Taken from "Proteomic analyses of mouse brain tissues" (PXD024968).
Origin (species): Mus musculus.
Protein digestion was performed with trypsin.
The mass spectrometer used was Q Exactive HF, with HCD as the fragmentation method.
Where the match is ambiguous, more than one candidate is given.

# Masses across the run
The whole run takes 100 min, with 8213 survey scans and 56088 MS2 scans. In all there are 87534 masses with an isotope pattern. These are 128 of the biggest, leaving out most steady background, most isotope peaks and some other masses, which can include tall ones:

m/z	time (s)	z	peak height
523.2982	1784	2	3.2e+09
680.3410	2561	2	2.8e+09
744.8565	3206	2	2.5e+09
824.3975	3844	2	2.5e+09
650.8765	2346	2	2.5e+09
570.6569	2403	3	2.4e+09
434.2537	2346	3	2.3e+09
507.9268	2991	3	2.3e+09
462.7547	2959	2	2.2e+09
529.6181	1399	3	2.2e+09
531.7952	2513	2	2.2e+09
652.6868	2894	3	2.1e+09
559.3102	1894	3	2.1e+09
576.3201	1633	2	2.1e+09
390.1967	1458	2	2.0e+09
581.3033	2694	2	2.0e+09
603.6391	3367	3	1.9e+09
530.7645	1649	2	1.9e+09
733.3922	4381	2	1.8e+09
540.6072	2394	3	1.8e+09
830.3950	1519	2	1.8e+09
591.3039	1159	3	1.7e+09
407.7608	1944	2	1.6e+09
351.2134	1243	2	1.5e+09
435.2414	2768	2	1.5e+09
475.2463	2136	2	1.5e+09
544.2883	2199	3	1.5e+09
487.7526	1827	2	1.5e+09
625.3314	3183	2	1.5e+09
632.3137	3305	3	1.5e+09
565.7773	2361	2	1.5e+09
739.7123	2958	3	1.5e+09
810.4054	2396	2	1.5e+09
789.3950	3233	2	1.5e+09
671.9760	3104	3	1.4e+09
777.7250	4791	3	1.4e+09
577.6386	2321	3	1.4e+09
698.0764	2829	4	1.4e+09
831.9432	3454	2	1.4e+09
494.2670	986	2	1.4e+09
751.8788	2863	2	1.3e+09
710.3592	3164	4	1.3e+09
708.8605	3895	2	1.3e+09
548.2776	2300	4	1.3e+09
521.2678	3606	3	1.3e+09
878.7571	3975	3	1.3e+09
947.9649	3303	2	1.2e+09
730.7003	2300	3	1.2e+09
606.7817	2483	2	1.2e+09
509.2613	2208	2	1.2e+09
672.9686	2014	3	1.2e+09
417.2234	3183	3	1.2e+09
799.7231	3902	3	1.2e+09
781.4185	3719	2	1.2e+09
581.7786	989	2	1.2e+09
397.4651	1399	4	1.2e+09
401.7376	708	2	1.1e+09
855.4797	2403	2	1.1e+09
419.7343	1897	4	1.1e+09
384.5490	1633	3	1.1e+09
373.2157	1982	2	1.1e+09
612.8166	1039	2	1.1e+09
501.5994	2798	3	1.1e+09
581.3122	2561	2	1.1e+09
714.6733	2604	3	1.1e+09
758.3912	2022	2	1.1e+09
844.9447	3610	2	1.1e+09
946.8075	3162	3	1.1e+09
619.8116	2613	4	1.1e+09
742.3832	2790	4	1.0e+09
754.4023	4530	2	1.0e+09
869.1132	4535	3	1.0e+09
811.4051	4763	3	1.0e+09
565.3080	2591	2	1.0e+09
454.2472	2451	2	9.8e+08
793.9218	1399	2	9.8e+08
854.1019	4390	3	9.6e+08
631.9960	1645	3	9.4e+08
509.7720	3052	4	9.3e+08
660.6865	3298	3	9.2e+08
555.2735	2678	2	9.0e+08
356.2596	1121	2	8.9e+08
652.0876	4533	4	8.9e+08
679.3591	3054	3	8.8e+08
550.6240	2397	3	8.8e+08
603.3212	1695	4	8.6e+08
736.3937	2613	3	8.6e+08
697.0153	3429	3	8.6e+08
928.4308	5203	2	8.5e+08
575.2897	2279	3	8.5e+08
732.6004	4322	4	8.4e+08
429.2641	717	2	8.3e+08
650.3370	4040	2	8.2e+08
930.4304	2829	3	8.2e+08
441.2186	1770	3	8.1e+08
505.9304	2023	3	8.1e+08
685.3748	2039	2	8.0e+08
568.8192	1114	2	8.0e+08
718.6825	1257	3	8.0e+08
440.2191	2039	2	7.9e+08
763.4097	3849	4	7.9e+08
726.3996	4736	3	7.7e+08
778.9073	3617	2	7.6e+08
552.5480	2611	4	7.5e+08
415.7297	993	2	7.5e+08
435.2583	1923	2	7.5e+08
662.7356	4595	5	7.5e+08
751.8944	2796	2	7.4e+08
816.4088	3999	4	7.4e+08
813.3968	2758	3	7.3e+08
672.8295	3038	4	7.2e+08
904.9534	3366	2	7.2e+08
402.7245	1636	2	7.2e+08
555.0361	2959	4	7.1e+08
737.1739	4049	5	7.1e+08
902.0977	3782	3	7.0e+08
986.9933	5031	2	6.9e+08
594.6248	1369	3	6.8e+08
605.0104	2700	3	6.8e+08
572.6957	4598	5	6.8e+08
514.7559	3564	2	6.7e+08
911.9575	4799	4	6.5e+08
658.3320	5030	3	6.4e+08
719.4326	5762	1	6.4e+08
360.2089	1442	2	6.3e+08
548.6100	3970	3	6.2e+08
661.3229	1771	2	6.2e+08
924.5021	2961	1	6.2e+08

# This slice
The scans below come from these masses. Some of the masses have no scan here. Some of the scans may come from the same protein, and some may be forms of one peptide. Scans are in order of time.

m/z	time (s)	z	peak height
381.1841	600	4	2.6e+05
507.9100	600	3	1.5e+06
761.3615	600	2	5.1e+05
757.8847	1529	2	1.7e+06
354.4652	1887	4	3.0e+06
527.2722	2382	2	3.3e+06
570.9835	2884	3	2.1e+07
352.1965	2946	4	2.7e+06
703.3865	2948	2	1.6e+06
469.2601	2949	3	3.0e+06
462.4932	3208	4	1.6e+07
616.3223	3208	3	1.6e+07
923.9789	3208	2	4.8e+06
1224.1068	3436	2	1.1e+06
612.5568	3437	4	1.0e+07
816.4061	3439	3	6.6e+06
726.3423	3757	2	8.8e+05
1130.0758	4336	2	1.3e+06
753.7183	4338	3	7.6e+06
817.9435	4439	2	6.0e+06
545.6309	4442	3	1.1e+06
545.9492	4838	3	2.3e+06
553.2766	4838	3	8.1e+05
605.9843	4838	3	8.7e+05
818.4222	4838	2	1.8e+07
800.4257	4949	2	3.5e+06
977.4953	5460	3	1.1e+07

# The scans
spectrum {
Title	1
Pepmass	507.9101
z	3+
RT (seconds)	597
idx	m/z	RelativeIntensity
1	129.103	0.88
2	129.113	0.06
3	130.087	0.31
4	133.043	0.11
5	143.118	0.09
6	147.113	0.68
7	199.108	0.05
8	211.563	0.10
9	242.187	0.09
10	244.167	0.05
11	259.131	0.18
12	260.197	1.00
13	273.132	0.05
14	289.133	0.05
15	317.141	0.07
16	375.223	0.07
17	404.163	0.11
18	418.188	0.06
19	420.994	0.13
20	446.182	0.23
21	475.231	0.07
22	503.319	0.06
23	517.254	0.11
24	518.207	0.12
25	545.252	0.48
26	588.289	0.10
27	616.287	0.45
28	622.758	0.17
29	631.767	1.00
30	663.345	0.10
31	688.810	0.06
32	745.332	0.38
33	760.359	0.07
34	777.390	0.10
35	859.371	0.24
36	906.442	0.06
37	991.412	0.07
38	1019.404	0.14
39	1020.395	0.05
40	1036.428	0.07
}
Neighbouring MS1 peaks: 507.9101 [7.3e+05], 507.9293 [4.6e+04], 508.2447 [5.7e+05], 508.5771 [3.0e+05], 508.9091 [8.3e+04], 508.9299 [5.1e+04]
Call: C(+57.02)REVAENC(+57.02)KDIK
Conf.: very high, 99%
Alternative assignments: none
Source protein: Isocitrate dehydrogenase [NAD] subunit alpha, mitochondrial (Idh3a, Q9D6R2)
What each peak is: 129.103 y1-H2O, 129.113 imm. R, 130.087 y1-NH3, 133.043 a1, 147.113 y1, 242.187 y2-H2O, 260.197 y2, 273.132 b4 2+, 289.133 internal C(+57.02)K, 317.141 b2, 375.223 y3, 404.163 internal C(+57.02)KD, 418.188 a3, 446.182 b3, 503.319 y4, 517.254 a4, 518.207 internal NC(+57.02)KD, 545.252 b4, 588.289 a5, 616.287 b5, 622.758 b10-H2O 2+, 631.767 b10 2+, 663.345 y5, 745.332 b6, 760.359 y6-NH3, 777.390 y6, 859.371 b7, 906.442 y7, 991.412 a8, 1019.404 b8

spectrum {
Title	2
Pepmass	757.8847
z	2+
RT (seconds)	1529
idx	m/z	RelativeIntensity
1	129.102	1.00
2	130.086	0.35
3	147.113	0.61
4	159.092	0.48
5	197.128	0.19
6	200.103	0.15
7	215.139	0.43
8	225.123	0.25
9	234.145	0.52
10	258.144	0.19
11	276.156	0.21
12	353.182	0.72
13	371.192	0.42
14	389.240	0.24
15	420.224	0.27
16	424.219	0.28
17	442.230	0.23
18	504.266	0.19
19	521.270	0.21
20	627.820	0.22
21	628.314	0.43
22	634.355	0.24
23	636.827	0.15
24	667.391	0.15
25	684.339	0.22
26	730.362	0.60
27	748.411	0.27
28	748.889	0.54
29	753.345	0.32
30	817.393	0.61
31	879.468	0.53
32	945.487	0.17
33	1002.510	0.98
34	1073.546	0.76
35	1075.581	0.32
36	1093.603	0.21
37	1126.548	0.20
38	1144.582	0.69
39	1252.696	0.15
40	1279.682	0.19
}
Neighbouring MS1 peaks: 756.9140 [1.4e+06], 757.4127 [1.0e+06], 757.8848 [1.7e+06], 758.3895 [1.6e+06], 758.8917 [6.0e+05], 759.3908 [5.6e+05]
Call: ELQAAGKSPEDLEK
Conf.: very high, 99%
Alternative assignments: none
Source protein: Glucose-6-phosphate isomerase (Gpi, P06745)
What each peak is: 129.102 y1-H2O, 130.086 y1-NH3, 147.113 y1, 200.103 internal QA, 215.139 a2, 225.123 b2-H2O, 258.144 y2-H2O, 276.156 y2, 353.182 b3-H2O, 371.192 b3, 389.240 y3, 424.219 b4-H2O, 442.230 b4, 504.266 y4, 627.820 y12-H2O 2+, 628.314 y12-NH3 2+, 636.827 y12 2+, 730.362 y6, 748.889 parent-H2O 2+, 817.393 y7, 945.487 y8, 1002.510 y9, 1073.546 y10, 1144.582 y11
Probably co-isolated: VKGRPEPDITWSK/2 at m/z 756.91, with 234.145 y2, 420.224 y3, 521.270 y4, 634.355 y5, 667.391 b6, 879.468 b8, 1093.603 b10, 1279.682 b11

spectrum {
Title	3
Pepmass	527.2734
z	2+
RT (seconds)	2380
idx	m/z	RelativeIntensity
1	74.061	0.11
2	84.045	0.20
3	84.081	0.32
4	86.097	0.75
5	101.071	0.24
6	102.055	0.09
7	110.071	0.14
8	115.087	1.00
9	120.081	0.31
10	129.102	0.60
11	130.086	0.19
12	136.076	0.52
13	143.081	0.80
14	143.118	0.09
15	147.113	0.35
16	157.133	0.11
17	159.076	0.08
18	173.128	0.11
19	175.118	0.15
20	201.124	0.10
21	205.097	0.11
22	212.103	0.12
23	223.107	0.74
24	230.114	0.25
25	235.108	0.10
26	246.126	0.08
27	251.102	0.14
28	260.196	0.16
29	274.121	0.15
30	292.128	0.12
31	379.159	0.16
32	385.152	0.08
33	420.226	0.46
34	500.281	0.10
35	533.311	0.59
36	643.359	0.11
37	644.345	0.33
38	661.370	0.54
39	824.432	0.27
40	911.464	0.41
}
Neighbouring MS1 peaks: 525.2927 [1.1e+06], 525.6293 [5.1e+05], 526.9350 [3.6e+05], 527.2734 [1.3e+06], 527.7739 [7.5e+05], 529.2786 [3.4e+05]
Call: AASYQLC(+57.02)LK
Conf.: very high, 99%
Alternative assignments: none
Source protein: PDZ and LIM domain protein 3 (Pdlim3, A0A1B0GSX6)
What each peak is: 84.045 imm. Q-NH3, 84.081 imm. K-NH3, 86.097 imm. L/I, 101.071 imm. Q, 115.087 a2, 129.102 y1-H2O, 130.086 y1-NH3, 136.076 imm. Y, 143.081 b2, 147.113 y1, 159.076 internal AS, 212.103 b3-H2O, 223.107 internal SY-CO, 230.114 b3, 246.126 internal LC(+57.02)-CO, 251.102 internal SY, 260.196 y2, 274.121 internal LC(+57.02), 292.128 internal YQ, 379.159 internal SYQ, 420.226 y3, 533.311 y4, 644.345 y5-NH3, 661.370 y5, 824.432 y6, 911.464 y7

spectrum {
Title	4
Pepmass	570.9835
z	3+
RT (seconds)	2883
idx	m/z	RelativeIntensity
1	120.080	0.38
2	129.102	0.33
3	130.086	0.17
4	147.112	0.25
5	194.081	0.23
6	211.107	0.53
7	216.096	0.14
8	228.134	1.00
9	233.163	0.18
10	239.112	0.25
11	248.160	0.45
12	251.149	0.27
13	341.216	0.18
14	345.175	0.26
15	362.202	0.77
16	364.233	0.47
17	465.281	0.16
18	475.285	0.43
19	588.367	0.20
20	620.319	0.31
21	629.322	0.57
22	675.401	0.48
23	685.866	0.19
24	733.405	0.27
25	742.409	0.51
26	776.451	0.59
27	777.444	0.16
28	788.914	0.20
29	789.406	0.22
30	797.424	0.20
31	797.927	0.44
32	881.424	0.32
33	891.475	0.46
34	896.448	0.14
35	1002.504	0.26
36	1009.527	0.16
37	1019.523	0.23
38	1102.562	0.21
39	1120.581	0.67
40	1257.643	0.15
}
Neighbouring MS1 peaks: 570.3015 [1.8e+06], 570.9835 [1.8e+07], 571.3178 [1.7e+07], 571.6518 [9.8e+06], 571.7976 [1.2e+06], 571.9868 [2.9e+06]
Call: VQLIKHQRHHTGEK
Conf.: moderate, 65%
Alternative assignments: none
Source protein: Zinc finger protein 605 (Zfp605, E9QAH2), if the peptide is right
What each peak is: 129.102 y1-H2O, 130.086 y1-NH3, 147.112 y1, 211.107 b2-NH3, 228.134 b2, 341.216 b3, 620.319 y10-H2O 2+, 629.322 y10 2+, 685.866 y11 2+, 733.405 y12-H2O 2+, 742.409 y12 2+, 797.424 y13-H2O 2+, 797.927 y13-NH3 2+, 1257.643 y10

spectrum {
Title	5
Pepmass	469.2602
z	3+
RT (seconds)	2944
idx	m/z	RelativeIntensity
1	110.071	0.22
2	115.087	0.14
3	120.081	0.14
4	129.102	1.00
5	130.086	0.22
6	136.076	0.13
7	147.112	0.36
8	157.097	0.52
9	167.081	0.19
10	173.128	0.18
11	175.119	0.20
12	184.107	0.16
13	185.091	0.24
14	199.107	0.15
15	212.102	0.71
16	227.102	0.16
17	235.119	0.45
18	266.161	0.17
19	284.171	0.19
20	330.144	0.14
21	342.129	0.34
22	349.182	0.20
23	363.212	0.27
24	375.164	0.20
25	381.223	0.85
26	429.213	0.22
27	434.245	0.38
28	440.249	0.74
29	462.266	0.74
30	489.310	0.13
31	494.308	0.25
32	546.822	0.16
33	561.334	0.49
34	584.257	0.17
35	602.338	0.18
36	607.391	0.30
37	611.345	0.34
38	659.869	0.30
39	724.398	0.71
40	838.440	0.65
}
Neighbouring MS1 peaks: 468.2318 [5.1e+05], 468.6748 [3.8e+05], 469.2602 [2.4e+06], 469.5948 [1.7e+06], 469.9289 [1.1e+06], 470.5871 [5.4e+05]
Call: SPEDLEKLLPHK
Conf.: very high, 99%
Alternative assignments: none
Source protein: Glucose-6-phosphate isomerase (Gpi, P06745)
What each peak is: 110.071 imm. H, 129.102 y1-H2O, 130.086 y1-NH3, 147.112 y1, 157.097 a2, 167.081 b2-H2O, 185.091 b2, 266.161 y2-H2O, 284.171 y2, 342.129 internal PED, 363.212 y3-H2O, 381.223 y3, 440.249 y11 3+, 489.310 y8 2+, 494.308 y4, 546.822 y9 2+, 584.257 internal PEDLE, 602.338 y10-H2O 2+, 607.391 y5, 611.345 y10 2+, 659.869 y11 2+

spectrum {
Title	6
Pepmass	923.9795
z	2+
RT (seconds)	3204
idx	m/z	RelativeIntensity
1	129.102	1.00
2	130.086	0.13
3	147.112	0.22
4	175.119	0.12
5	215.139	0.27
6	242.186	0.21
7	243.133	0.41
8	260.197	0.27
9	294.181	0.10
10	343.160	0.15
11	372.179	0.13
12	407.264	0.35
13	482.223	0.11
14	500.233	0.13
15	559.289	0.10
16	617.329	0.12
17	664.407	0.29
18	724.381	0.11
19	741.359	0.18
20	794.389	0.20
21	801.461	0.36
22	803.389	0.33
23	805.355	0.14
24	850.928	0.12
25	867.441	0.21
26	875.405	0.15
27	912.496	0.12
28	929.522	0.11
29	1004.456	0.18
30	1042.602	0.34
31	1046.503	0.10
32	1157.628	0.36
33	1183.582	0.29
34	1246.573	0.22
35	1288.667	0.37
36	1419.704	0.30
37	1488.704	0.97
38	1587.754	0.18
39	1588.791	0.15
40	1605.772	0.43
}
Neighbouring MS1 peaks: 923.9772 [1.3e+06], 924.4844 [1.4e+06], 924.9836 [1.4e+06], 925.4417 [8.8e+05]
Call: LKGEMMDLQHGSLFLK
Conf.: very high, 99%
Alternative assignments: none
Source protein: L-lactate dehydrogenase A chain (Ldha, P06151)
What each peak is: 129.102 y1-H2O, 130.086 y1-NH3, 147.112 y1, 242.186 b2, 260.197 y2, 407.264 y3, 559.289 b5, 664.407 y6, 794.389 b14 2+, 801.461 y7, 803.389 y14 2+, 805.355 b7, 850.928 b15 2+, 867.441 y15 2+, 912.496 y8-NH3, 929.522 y8, 1042.602 y9, 1046.503 b9, 1157.628 y10, 1288.667 y11, 1419.704 y12, 1587.754 b14, 1605.772 y14

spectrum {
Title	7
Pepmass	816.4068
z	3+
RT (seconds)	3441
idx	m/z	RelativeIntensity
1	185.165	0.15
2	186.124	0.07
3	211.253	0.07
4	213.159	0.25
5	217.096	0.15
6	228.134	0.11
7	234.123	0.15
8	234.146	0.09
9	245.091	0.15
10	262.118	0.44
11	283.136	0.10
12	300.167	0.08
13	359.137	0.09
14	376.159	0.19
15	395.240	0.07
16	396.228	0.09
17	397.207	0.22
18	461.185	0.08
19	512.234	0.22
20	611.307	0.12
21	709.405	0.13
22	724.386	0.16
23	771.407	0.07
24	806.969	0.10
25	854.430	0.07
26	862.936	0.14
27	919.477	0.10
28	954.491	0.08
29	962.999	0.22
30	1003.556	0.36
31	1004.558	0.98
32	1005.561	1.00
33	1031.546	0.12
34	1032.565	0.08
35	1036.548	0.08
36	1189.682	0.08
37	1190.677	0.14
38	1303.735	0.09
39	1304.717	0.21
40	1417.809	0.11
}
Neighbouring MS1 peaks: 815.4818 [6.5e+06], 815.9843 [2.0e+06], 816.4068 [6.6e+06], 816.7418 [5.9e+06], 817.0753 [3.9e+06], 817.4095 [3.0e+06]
Call: FNNFSLNLNTNHGHILVDYSK
Conf.: very high, 99%
Alternative assignments: none
Source protein: Glucose-6-phosphate isomerase (Gpi, P06745)
What each peak is: 234.123 a2, 234.146 y2, 245.091 b2-NH3, 262.118 b2, 359.137 b3-NH3, 376.159 b3, 397.207 y3, 512.234 y4, 611.307 y5, 724.386 y6, 854.430 y15-NH3 2+, 862.936 y15 2+, 919.477 y16 2+, 954.491 y17-NH3 2+, 962.999 y17 2+, 1031.546 y9, 1036.548 y18 2+

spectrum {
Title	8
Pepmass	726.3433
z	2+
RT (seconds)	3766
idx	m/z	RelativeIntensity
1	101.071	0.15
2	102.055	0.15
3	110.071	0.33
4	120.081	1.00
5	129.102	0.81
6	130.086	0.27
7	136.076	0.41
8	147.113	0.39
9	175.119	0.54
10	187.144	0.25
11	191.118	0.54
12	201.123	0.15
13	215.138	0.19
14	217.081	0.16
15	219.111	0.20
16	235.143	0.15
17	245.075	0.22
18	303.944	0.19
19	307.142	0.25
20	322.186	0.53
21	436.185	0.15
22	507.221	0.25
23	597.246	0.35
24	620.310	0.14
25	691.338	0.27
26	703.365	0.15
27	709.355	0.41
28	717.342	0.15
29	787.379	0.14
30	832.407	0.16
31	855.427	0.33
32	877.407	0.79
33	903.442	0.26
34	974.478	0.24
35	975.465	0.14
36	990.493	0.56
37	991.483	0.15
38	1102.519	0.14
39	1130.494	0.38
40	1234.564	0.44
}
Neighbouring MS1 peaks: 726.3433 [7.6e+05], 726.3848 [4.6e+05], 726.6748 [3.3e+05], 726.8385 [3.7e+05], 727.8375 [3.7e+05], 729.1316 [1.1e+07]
Call: AFNELGEALAEC(+57.02)K
Conf.: very high, 99%
Alternative assignments: none
Source protein: Myosin-binding protein C, fast-type (Mybpc2, Q5XKE0)
What each peak is: 102.055 imm. E, 120.081 imm. F, 129.102 y1-H2O, 130.086 y1-NH3, 147.113 y1, 191.118 a2, 219.111 b2, 307.142 y2, 436.185 y3, 507.221 y4, 620.310 y5, 691.338 y6, 717.342 parent-H2O 2+, 877.407 y8, 990.493 y9, 1102.519 y10-NH3

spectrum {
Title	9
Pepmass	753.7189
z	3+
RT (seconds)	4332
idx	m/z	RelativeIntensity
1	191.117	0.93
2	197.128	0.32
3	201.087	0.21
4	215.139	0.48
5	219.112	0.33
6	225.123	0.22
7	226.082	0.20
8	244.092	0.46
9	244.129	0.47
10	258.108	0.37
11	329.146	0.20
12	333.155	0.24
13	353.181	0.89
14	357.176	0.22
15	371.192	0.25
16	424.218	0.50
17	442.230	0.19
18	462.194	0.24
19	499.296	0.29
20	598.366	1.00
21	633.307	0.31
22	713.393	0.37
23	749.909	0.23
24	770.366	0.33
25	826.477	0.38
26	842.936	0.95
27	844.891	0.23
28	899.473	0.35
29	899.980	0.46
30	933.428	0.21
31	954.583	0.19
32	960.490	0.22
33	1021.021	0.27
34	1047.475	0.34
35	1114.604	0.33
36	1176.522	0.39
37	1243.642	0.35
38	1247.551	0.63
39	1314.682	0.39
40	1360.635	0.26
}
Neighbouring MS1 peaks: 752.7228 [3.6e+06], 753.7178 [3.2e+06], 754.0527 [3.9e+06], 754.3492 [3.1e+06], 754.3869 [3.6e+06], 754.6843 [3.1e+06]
Relative to scan 8, this peptide measures about 807.46 Da heavier. Shared peaks include that scan's b2. Shifted by that mass: scan 8's y2 to 1114.604 (y9 here), y3 to 1243.642 (y10 here), y4 to 1314.682 (y11 here).
Call: AFNELGEALAEC(+57.02)KLDVRVPQ
Conf.: very high, 99%
Alternative assignments: none
Source protein: Myosin-binding protein C, fast-type (Mybpc2, Q5XKE0)
What each peak is: 191.117 a2, 197.128 internal VP, 201.087 internal EA, 219.112 b2, 226.082 internal NE-H2O, 244.092 internal NE, 244.129 y2, 258.108 internal GEA, 333.155 b3, 357.176 internal NEL, 462.194 b4, 499.296 y4, 598.366 y5, 713.393 y6, 749.909 y13 2+, 826.477 y7, 842.936 y15 2+, 899.473 y16 2+, 899.980 y16 2+ M+1, 1021.021 y18 2+, 1114.604 y9, 1243.642 y10, 1314.682 y11
Probably co-isolated: ELQAMAEQLAENYHNTWGR/3 at m/z 754.35, with 371.192 b3, 442.230 b4, 633.307 y5, 770.366 y6, 933.428 y7, 1047.475 y8, 1176.522 y9, 1247.551 y10, 1360.635 y11

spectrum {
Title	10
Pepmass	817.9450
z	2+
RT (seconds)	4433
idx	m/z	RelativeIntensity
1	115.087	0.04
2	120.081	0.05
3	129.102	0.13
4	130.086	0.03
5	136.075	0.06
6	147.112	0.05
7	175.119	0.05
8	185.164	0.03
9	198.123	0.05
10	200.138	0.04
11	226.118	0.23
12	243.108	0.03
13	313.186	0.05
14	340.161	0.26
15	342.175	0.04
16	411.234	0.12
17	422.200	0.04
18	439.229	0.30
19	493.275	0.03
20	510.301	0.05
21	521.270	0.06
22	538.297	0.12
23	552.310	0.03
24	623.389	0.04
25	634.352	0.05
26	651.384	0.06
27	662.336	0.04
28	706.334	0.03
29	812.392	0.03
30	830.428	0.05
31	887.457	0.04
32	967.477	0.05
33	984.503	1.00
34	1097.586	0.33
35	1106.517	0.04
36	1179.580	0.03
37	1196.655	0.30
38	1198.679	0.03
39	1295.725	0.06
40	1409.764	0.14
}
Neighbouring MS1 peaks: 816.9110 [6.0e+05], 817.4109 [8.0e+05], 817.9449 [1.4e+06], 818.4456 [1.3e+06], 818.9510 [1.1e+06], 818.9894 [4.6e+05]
Call: PQNVVLPGPAPWGFR
Conf.: very high, 99%
Alternative assignments: none
Source protein: PDZ and LIM domain protein 3 (Pdlim3, A0A1B0GSX6)
What each peak is: 120.081 imm. F, 175.119 y1, 198.123 a2, 226.118 b2, 243.108 internal QN, 313.186 internal NVV, 340.161 b3, 342.175 internal QNV, 411.234 a4, 422.200 b4-NH3, 439.229 b4, 510.301 a5, 521.270 b5-NH3, 538.297 b5, 623.389 a6, 634.352 b6-NH3, 651.384 b6, 662.336 y5, 830.428 y7, 887.457 y8, 967.477 y9-NH3, 984.503 y9, 1097.586 y10, 1196.655 y11, 1295.725 y12, 1409.764 y13

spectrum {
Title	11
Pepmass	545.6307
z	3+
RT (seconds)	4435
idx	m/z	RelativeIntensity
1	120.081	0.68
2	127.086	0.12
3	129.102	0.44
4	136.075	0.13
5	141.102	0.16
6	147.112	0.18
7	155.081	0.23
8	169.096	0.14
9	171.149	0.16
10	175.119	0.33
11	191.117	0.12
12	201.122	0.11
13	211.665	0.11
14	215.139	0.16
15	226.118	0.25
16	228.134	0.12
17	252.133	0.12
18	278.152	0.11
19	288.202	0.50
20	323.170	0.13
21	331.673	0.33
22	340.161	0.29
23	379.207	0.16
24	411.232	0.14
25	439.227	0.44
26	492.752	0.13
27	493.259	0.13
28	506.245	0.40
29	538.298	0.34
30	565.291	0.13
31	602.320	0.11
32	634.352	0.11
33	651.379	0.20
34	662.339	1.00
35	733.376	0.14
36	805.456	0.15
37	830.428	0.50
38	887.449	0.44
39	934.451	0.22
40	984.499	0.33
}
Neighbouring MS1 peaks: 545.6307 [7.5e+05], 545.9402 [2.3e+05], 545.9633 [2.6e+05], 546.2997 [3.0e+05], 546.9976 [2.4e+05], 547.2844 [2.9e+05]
Same neutral mass as scan 10, at another charge and at about the same time. The peaks in common include scan 10's b4, b5, b6, y1, y5, y7, y8 and y9.
Call: PQNVVLPGPAPWGFR
Conf.: very high, 99%
Alternative assignments: none
Source protein: PDZ and LIM domain protein 3 (Pdlim3, A0A1B0GSX6)
What each peak is: 120.081 imm. F, 127.086 internal PG-CO, 141.102 internal PA-CO, 155.081 internal PG, 169.096 internal PA, 175.119 y1, 226.118 b2, 252.133 internal PGP, 323.170 internal PGPA, 331.673 y5 2+, 340.161 b3, 379.207 y3, 411.232 a4, 439.227 b4, 492.752 y9 2+, 538.298 b5, 565.291 y4, 634.352 b6-NH3, 651.379 b6, 662.339 y5, 733.376 y6, 805.456 b8, 830.428 y7, 887.449 y8, 984.499 y9

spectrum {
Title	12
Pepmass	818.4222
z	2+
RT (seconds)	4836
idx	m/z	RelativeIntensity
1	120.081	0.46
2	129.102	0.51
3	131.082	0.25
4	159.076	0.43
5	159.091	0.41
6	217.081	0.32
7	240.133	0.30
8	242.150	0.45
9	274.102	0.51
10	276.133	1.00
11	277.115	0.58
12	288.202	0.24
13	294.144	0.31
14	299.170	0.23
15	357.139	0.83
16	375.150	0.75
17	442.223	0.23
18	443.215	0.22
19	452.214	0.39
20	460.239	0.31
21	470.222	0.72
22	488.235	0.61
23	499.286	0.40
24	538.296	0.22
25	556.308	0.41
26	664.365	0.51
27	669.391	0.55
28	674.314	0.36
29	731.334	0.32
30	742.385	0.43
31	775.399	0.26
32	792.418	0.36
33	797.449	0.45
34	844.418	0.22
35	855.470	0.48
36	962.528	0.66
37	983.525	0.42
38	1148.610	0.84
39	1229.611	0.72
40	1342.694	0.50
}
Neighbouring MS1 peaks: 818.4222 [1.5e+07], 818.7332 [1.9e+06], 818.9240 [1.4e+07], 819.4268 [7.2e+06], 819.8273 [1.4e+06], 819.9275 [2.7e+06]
Call: SADTLWGIQKELQF
Conf.: very high, 99%
Alternative assignments: none
Source protein: L-lactate dehydrogenase A chain (Ldha, P06151)
What each peak is: 120.081 imm. F, 131.082 a2, 159.076 b2, 159.091 imm. W, 217.081 internal DT, 242.150 internal IQ, 274.102 b3, 276.133 y2-H2O, 277.115 y2-NH3, 294.144 y2, 299.170 internal GIQ, 357.139 b4-H2O, 375.150 b4, 460.239 a5, 470.222 b5-H2O, 488.235 b5, 499.286 internal IQKE, 664.365 y5, 674.314 b6, 731.334 b7, 775.399 y6-NH3, 792.418 y6, 844.418 b8, 962.528 y8, 1148.610 y9, 1229.611 b11, 1342.694 b12

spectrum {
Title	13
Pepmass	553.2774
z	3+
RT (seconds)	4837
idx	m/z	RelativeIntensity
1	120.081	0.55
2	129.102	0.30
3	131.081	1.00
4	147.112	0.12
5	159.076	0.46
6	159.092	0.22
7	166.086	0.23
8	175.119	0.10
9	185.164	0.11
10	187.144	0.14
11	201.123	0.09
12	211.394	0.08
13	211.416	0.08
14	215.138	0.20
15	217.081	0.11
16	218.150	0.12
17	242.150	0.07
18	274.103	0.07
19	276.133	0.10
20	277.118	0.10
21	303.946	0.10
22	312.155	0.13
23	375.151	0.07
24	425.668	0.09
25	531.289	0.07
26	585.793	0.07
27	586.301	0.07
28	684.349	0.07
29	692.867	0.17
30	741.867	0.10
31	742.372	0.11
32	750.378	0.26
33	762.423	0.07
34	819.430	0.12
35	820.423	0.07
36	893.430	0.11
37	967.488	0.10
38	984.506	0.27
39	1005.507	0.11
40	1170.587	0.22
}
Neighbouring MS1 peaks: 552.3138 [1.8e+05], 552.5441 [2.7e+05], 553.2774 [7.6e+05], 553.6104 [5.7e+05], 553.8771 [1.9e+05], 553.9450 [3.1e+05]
Call: SADTLWGIQKELQF and a sodium ion in place of a proton (+21.982 Da), position not fixed by the fragments
Conf.: low, 40%
Alternative assignments: none
Source protein: L-lactate dehydrogenase A chain (Ldha, P06151), if the peptide is right
What each peak is: 120.081 imm. F, 131.081 a2, 159.076 b2, 159.092 imm. W, 166.086 y1, 187.144 internal TL-CO, 215.138 internal TL, 217.081 internal DT, 242.150 internal IQ, 274.103 b3, 276.133 y2-H2O, 277.118 y2-NH3, 375.151 b4, 585.793 y9 2+, 684.349 y11-NH3 2+, 692.867 y11 2+, 741.867 y12-NH3 2+, 742.372 y12-NH3 2+ M+1, 750.378 y12 2+, 967.488 y8-NH3, 984.506 y8, 1170.587 y9

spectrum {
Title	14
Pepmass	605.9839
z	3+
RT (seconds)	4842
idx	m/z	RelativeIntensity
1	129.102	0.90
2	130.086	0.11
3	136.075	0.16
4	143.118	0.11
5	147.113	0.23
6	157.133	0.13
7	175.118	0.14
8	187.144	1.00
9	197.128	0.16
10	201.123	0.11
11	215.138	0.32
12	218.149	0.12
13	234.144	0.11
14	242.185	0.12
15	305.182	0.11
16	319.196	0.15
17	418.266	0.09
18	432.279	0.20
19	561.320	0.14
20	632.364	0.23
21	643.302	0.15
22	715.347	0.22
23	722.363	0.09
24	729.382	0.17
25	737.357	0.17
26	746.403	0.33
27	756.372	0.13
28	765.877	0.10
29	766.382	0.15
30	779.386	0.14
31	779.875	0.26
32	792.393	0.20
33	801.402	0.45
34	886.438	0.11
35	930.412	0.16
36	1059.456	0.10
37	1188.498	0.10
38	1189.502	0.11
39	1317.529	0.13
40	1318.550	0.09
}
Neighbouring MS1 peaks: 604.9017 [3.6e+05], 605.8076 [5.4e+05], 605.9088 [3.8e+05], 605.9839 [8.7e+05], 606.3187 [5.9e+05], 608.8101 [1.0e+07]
Call: TLASLSPETSLFIIASK plus a calcium ion in place of two protons (+37.947 Da), site not determined
Conf.: low, 40%
Alternative assignments: none
Source protein: Glucose-6-phosphate isomerase (Gpi, P06745), if the peptide is right
What each peak is: 129.102 y1-H2O, 130.086 y1-NH3, 147.113 y1, 187.144 a2, 197.128 b2-H2O, 201.123 y4-NH3 2+, 215.138 b2, 234.144 y2, 305.182 y3, 418.266 y4, 722.363 y13 2+, 765.877 y14 2+, 766.382 y14 2+ M+1, 792.393 y15-H2O 2+, 801.402 y15 2+

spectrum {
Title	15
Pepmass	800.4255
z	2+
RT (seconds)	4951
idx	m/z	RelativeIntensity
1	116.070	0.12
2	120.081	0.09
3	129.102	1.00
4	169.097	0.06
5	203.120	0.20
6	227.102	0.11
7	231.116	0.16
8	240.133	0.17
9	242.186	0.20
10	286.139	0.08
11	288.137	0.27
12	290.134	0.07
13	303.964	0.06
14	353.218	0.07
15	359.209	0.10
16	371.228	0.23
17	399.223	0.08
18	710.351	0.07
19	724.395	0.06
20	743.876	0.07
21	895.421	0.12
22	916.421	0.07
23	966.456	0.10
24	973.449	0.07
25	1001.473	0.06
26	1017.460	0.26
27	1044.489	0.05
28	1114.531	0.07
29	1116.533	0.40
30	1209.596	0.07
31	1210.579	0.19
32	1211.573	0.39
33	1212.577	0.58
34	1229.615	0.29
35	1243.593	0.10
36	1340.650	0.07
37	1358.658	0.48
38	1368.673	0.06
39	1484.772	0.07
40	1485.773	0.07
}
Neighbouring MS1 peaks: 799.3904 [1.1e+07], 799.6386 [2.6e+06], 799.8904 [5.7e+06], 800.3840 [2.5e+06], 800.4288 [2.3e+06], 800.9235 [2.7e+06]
Call: LKEIVTNFLAGFEP + a sodium ion in place of a proton (+21.982 Da) (site open)
Conf.: high, 90%
Alternative assignments: none
Source protein: ATP synthase F(1) complex subunit alpha, mitochondrial (Atp5f1a, Q03265)
What each peak is: 116.070 y1, 120.081 imm. F, 242.186 b2, 353.218 b3-H2O, 371.228 b3, 743.876 y13 2+, 916.421 y8, 1017.460 y9, 1116.533 y10, 1229.615 y11, 1340.650 y12-H2O, 1358.658 y12, 1484.772 b13, 1485.773 b13 M+1

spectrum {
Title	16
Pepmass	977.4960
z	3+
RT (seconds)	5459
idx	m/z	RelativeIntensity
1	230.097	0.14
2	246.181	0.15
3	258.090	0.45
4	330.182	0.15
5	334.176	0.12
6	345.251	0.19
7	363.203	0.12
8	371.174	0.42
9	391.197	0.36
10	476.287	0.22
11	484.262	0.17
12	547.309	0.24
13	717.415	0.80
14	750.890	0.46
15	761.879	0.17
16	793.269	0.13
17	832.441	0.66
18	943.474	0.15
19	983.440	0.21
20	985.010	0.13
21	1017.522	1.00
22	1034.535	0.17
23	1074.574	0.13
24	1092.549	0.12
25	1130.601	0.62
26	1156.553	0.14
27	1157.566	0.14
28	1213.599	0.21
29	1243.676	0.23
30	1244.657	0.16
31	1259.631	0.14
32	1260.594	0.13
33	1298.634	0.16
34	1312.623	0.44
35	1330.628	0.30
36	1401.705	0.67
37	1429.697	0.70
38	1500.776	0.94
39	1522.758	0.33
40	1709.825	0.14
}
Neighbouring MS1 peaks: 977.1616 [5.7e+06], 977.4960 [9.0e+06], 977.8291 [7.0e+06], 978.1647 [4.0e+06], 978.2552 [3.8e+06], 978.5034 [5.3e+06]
Call: no confident match

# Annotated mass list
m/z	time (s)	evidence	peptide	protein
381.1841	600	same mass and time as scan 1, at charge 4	C(+57.02)REVAENC(+57.02)KDIK	Idh3a
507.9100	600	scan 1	C(+57.02)REVAENC(+57.02)KDIK	Idh3a
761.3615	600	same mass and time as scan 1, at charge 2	C(+57.02)REVAENC(+57.02)KDIK	Idh3a
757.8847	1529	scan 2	ELQAAGKSPEDLEK	Gpi
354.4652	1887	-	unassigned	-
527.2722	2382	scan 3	AASYQLC(+57.02)LK	Pdlim3
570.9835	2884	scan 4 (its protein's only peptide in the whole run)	VQLIKHQRHHTGEK (uncertain)	Zfp605, if the peptide is right (rests on one peptide)
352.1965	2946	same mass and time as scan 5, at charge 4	SPEDLEKLLPHK	Gpi
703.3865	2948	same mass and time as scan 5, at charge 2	SPEDLEKLLPHK	Gpi
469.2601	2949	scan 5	SPEDLEKLLPHK	Gpi
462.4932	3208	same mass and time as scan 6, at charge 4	LKGEMMDLQHGSLFLK	Ldha
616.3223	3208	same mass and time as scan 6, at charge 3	LKGEMMDLQHGSLFLK	Ldha
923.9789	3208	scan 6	LKGEMMDLQHGSLFLK	Ldha
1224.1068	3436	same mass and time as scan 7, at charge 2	FNNFSLNLNTNHGHILVDYSK	Gpi
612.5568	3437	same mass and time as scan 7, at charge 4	FNNFSLNLNTNHGHILVDYSK	Gpi
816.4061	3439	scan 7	FNNFSLNLNTNHGHILVDYSK	Gpi
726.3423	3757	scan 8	AFNELGEALAEC(+57.02)K	Mybpc2
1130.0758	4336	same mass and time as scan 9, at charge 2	AFNELGEALAEC(+57.02)KLDVRVPQ	Mybpc2
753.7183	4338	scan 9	AFNELGEALAEC(+57.02)KLDVRVPQ	Mybpc2
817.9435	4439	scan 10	PQNVVLPGPAPWGFR	Pdlim3
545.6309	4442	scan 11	PQNVVLPGPAPWGFR	Pdlim3
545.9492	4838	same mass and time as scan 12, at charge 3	SADTLWGIQKELQF	Ldha
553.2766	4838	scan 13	SADTLWGIQKELQF, carrying a sodium ion in place of a proton (+21.982 Da) at an undetermined site (only a guess)	Ldha, if the peptide is right
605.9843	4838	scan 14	TLASLSPETSLFIIASK, carrying a calcium ion in place of two protons (+37.947 Da) at an undetermined site (only a guess)	Gpi, if the peptide is right
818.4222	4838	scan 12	SADTLWGIQKELQF	Ldha
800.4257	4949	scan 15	LKEIVTNFLAGFEP plus a sodium ion in place of a proton (+21.982 Da), site not determined	Atp5f1a
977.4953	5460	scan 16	unassigned	-

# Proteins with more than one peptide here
- Scans 2, 5 and 7: 3 peptides of Glucose-6-phosphate isomerase (Gpi, P06745). These scans cover residues 37-57 and 448-466 of its 558 residues. Scan 14 may belong here too.
- Scans 3, 10 and 11: 2 peptides of PDZ and LIM domain protein 3 (Pdlim3, A0A1B0GSX6). These scans cover residues 2-16 and 71-79 of its 364 residues.
- Scans 6 and 12: 2 peptides of L-lactate dehydrogenase A chain (Ldha, P06151). These scans cover residues 58-73 and 319-332 of its 332 residues. Scan 13 may belong here too.
- Scans 8 and 9: 2 peptides of Myosin-binding protein C, fast-type (Mybpc2, Q5XKE0). These scans cover residues 1117-1136 of its 1136 residues.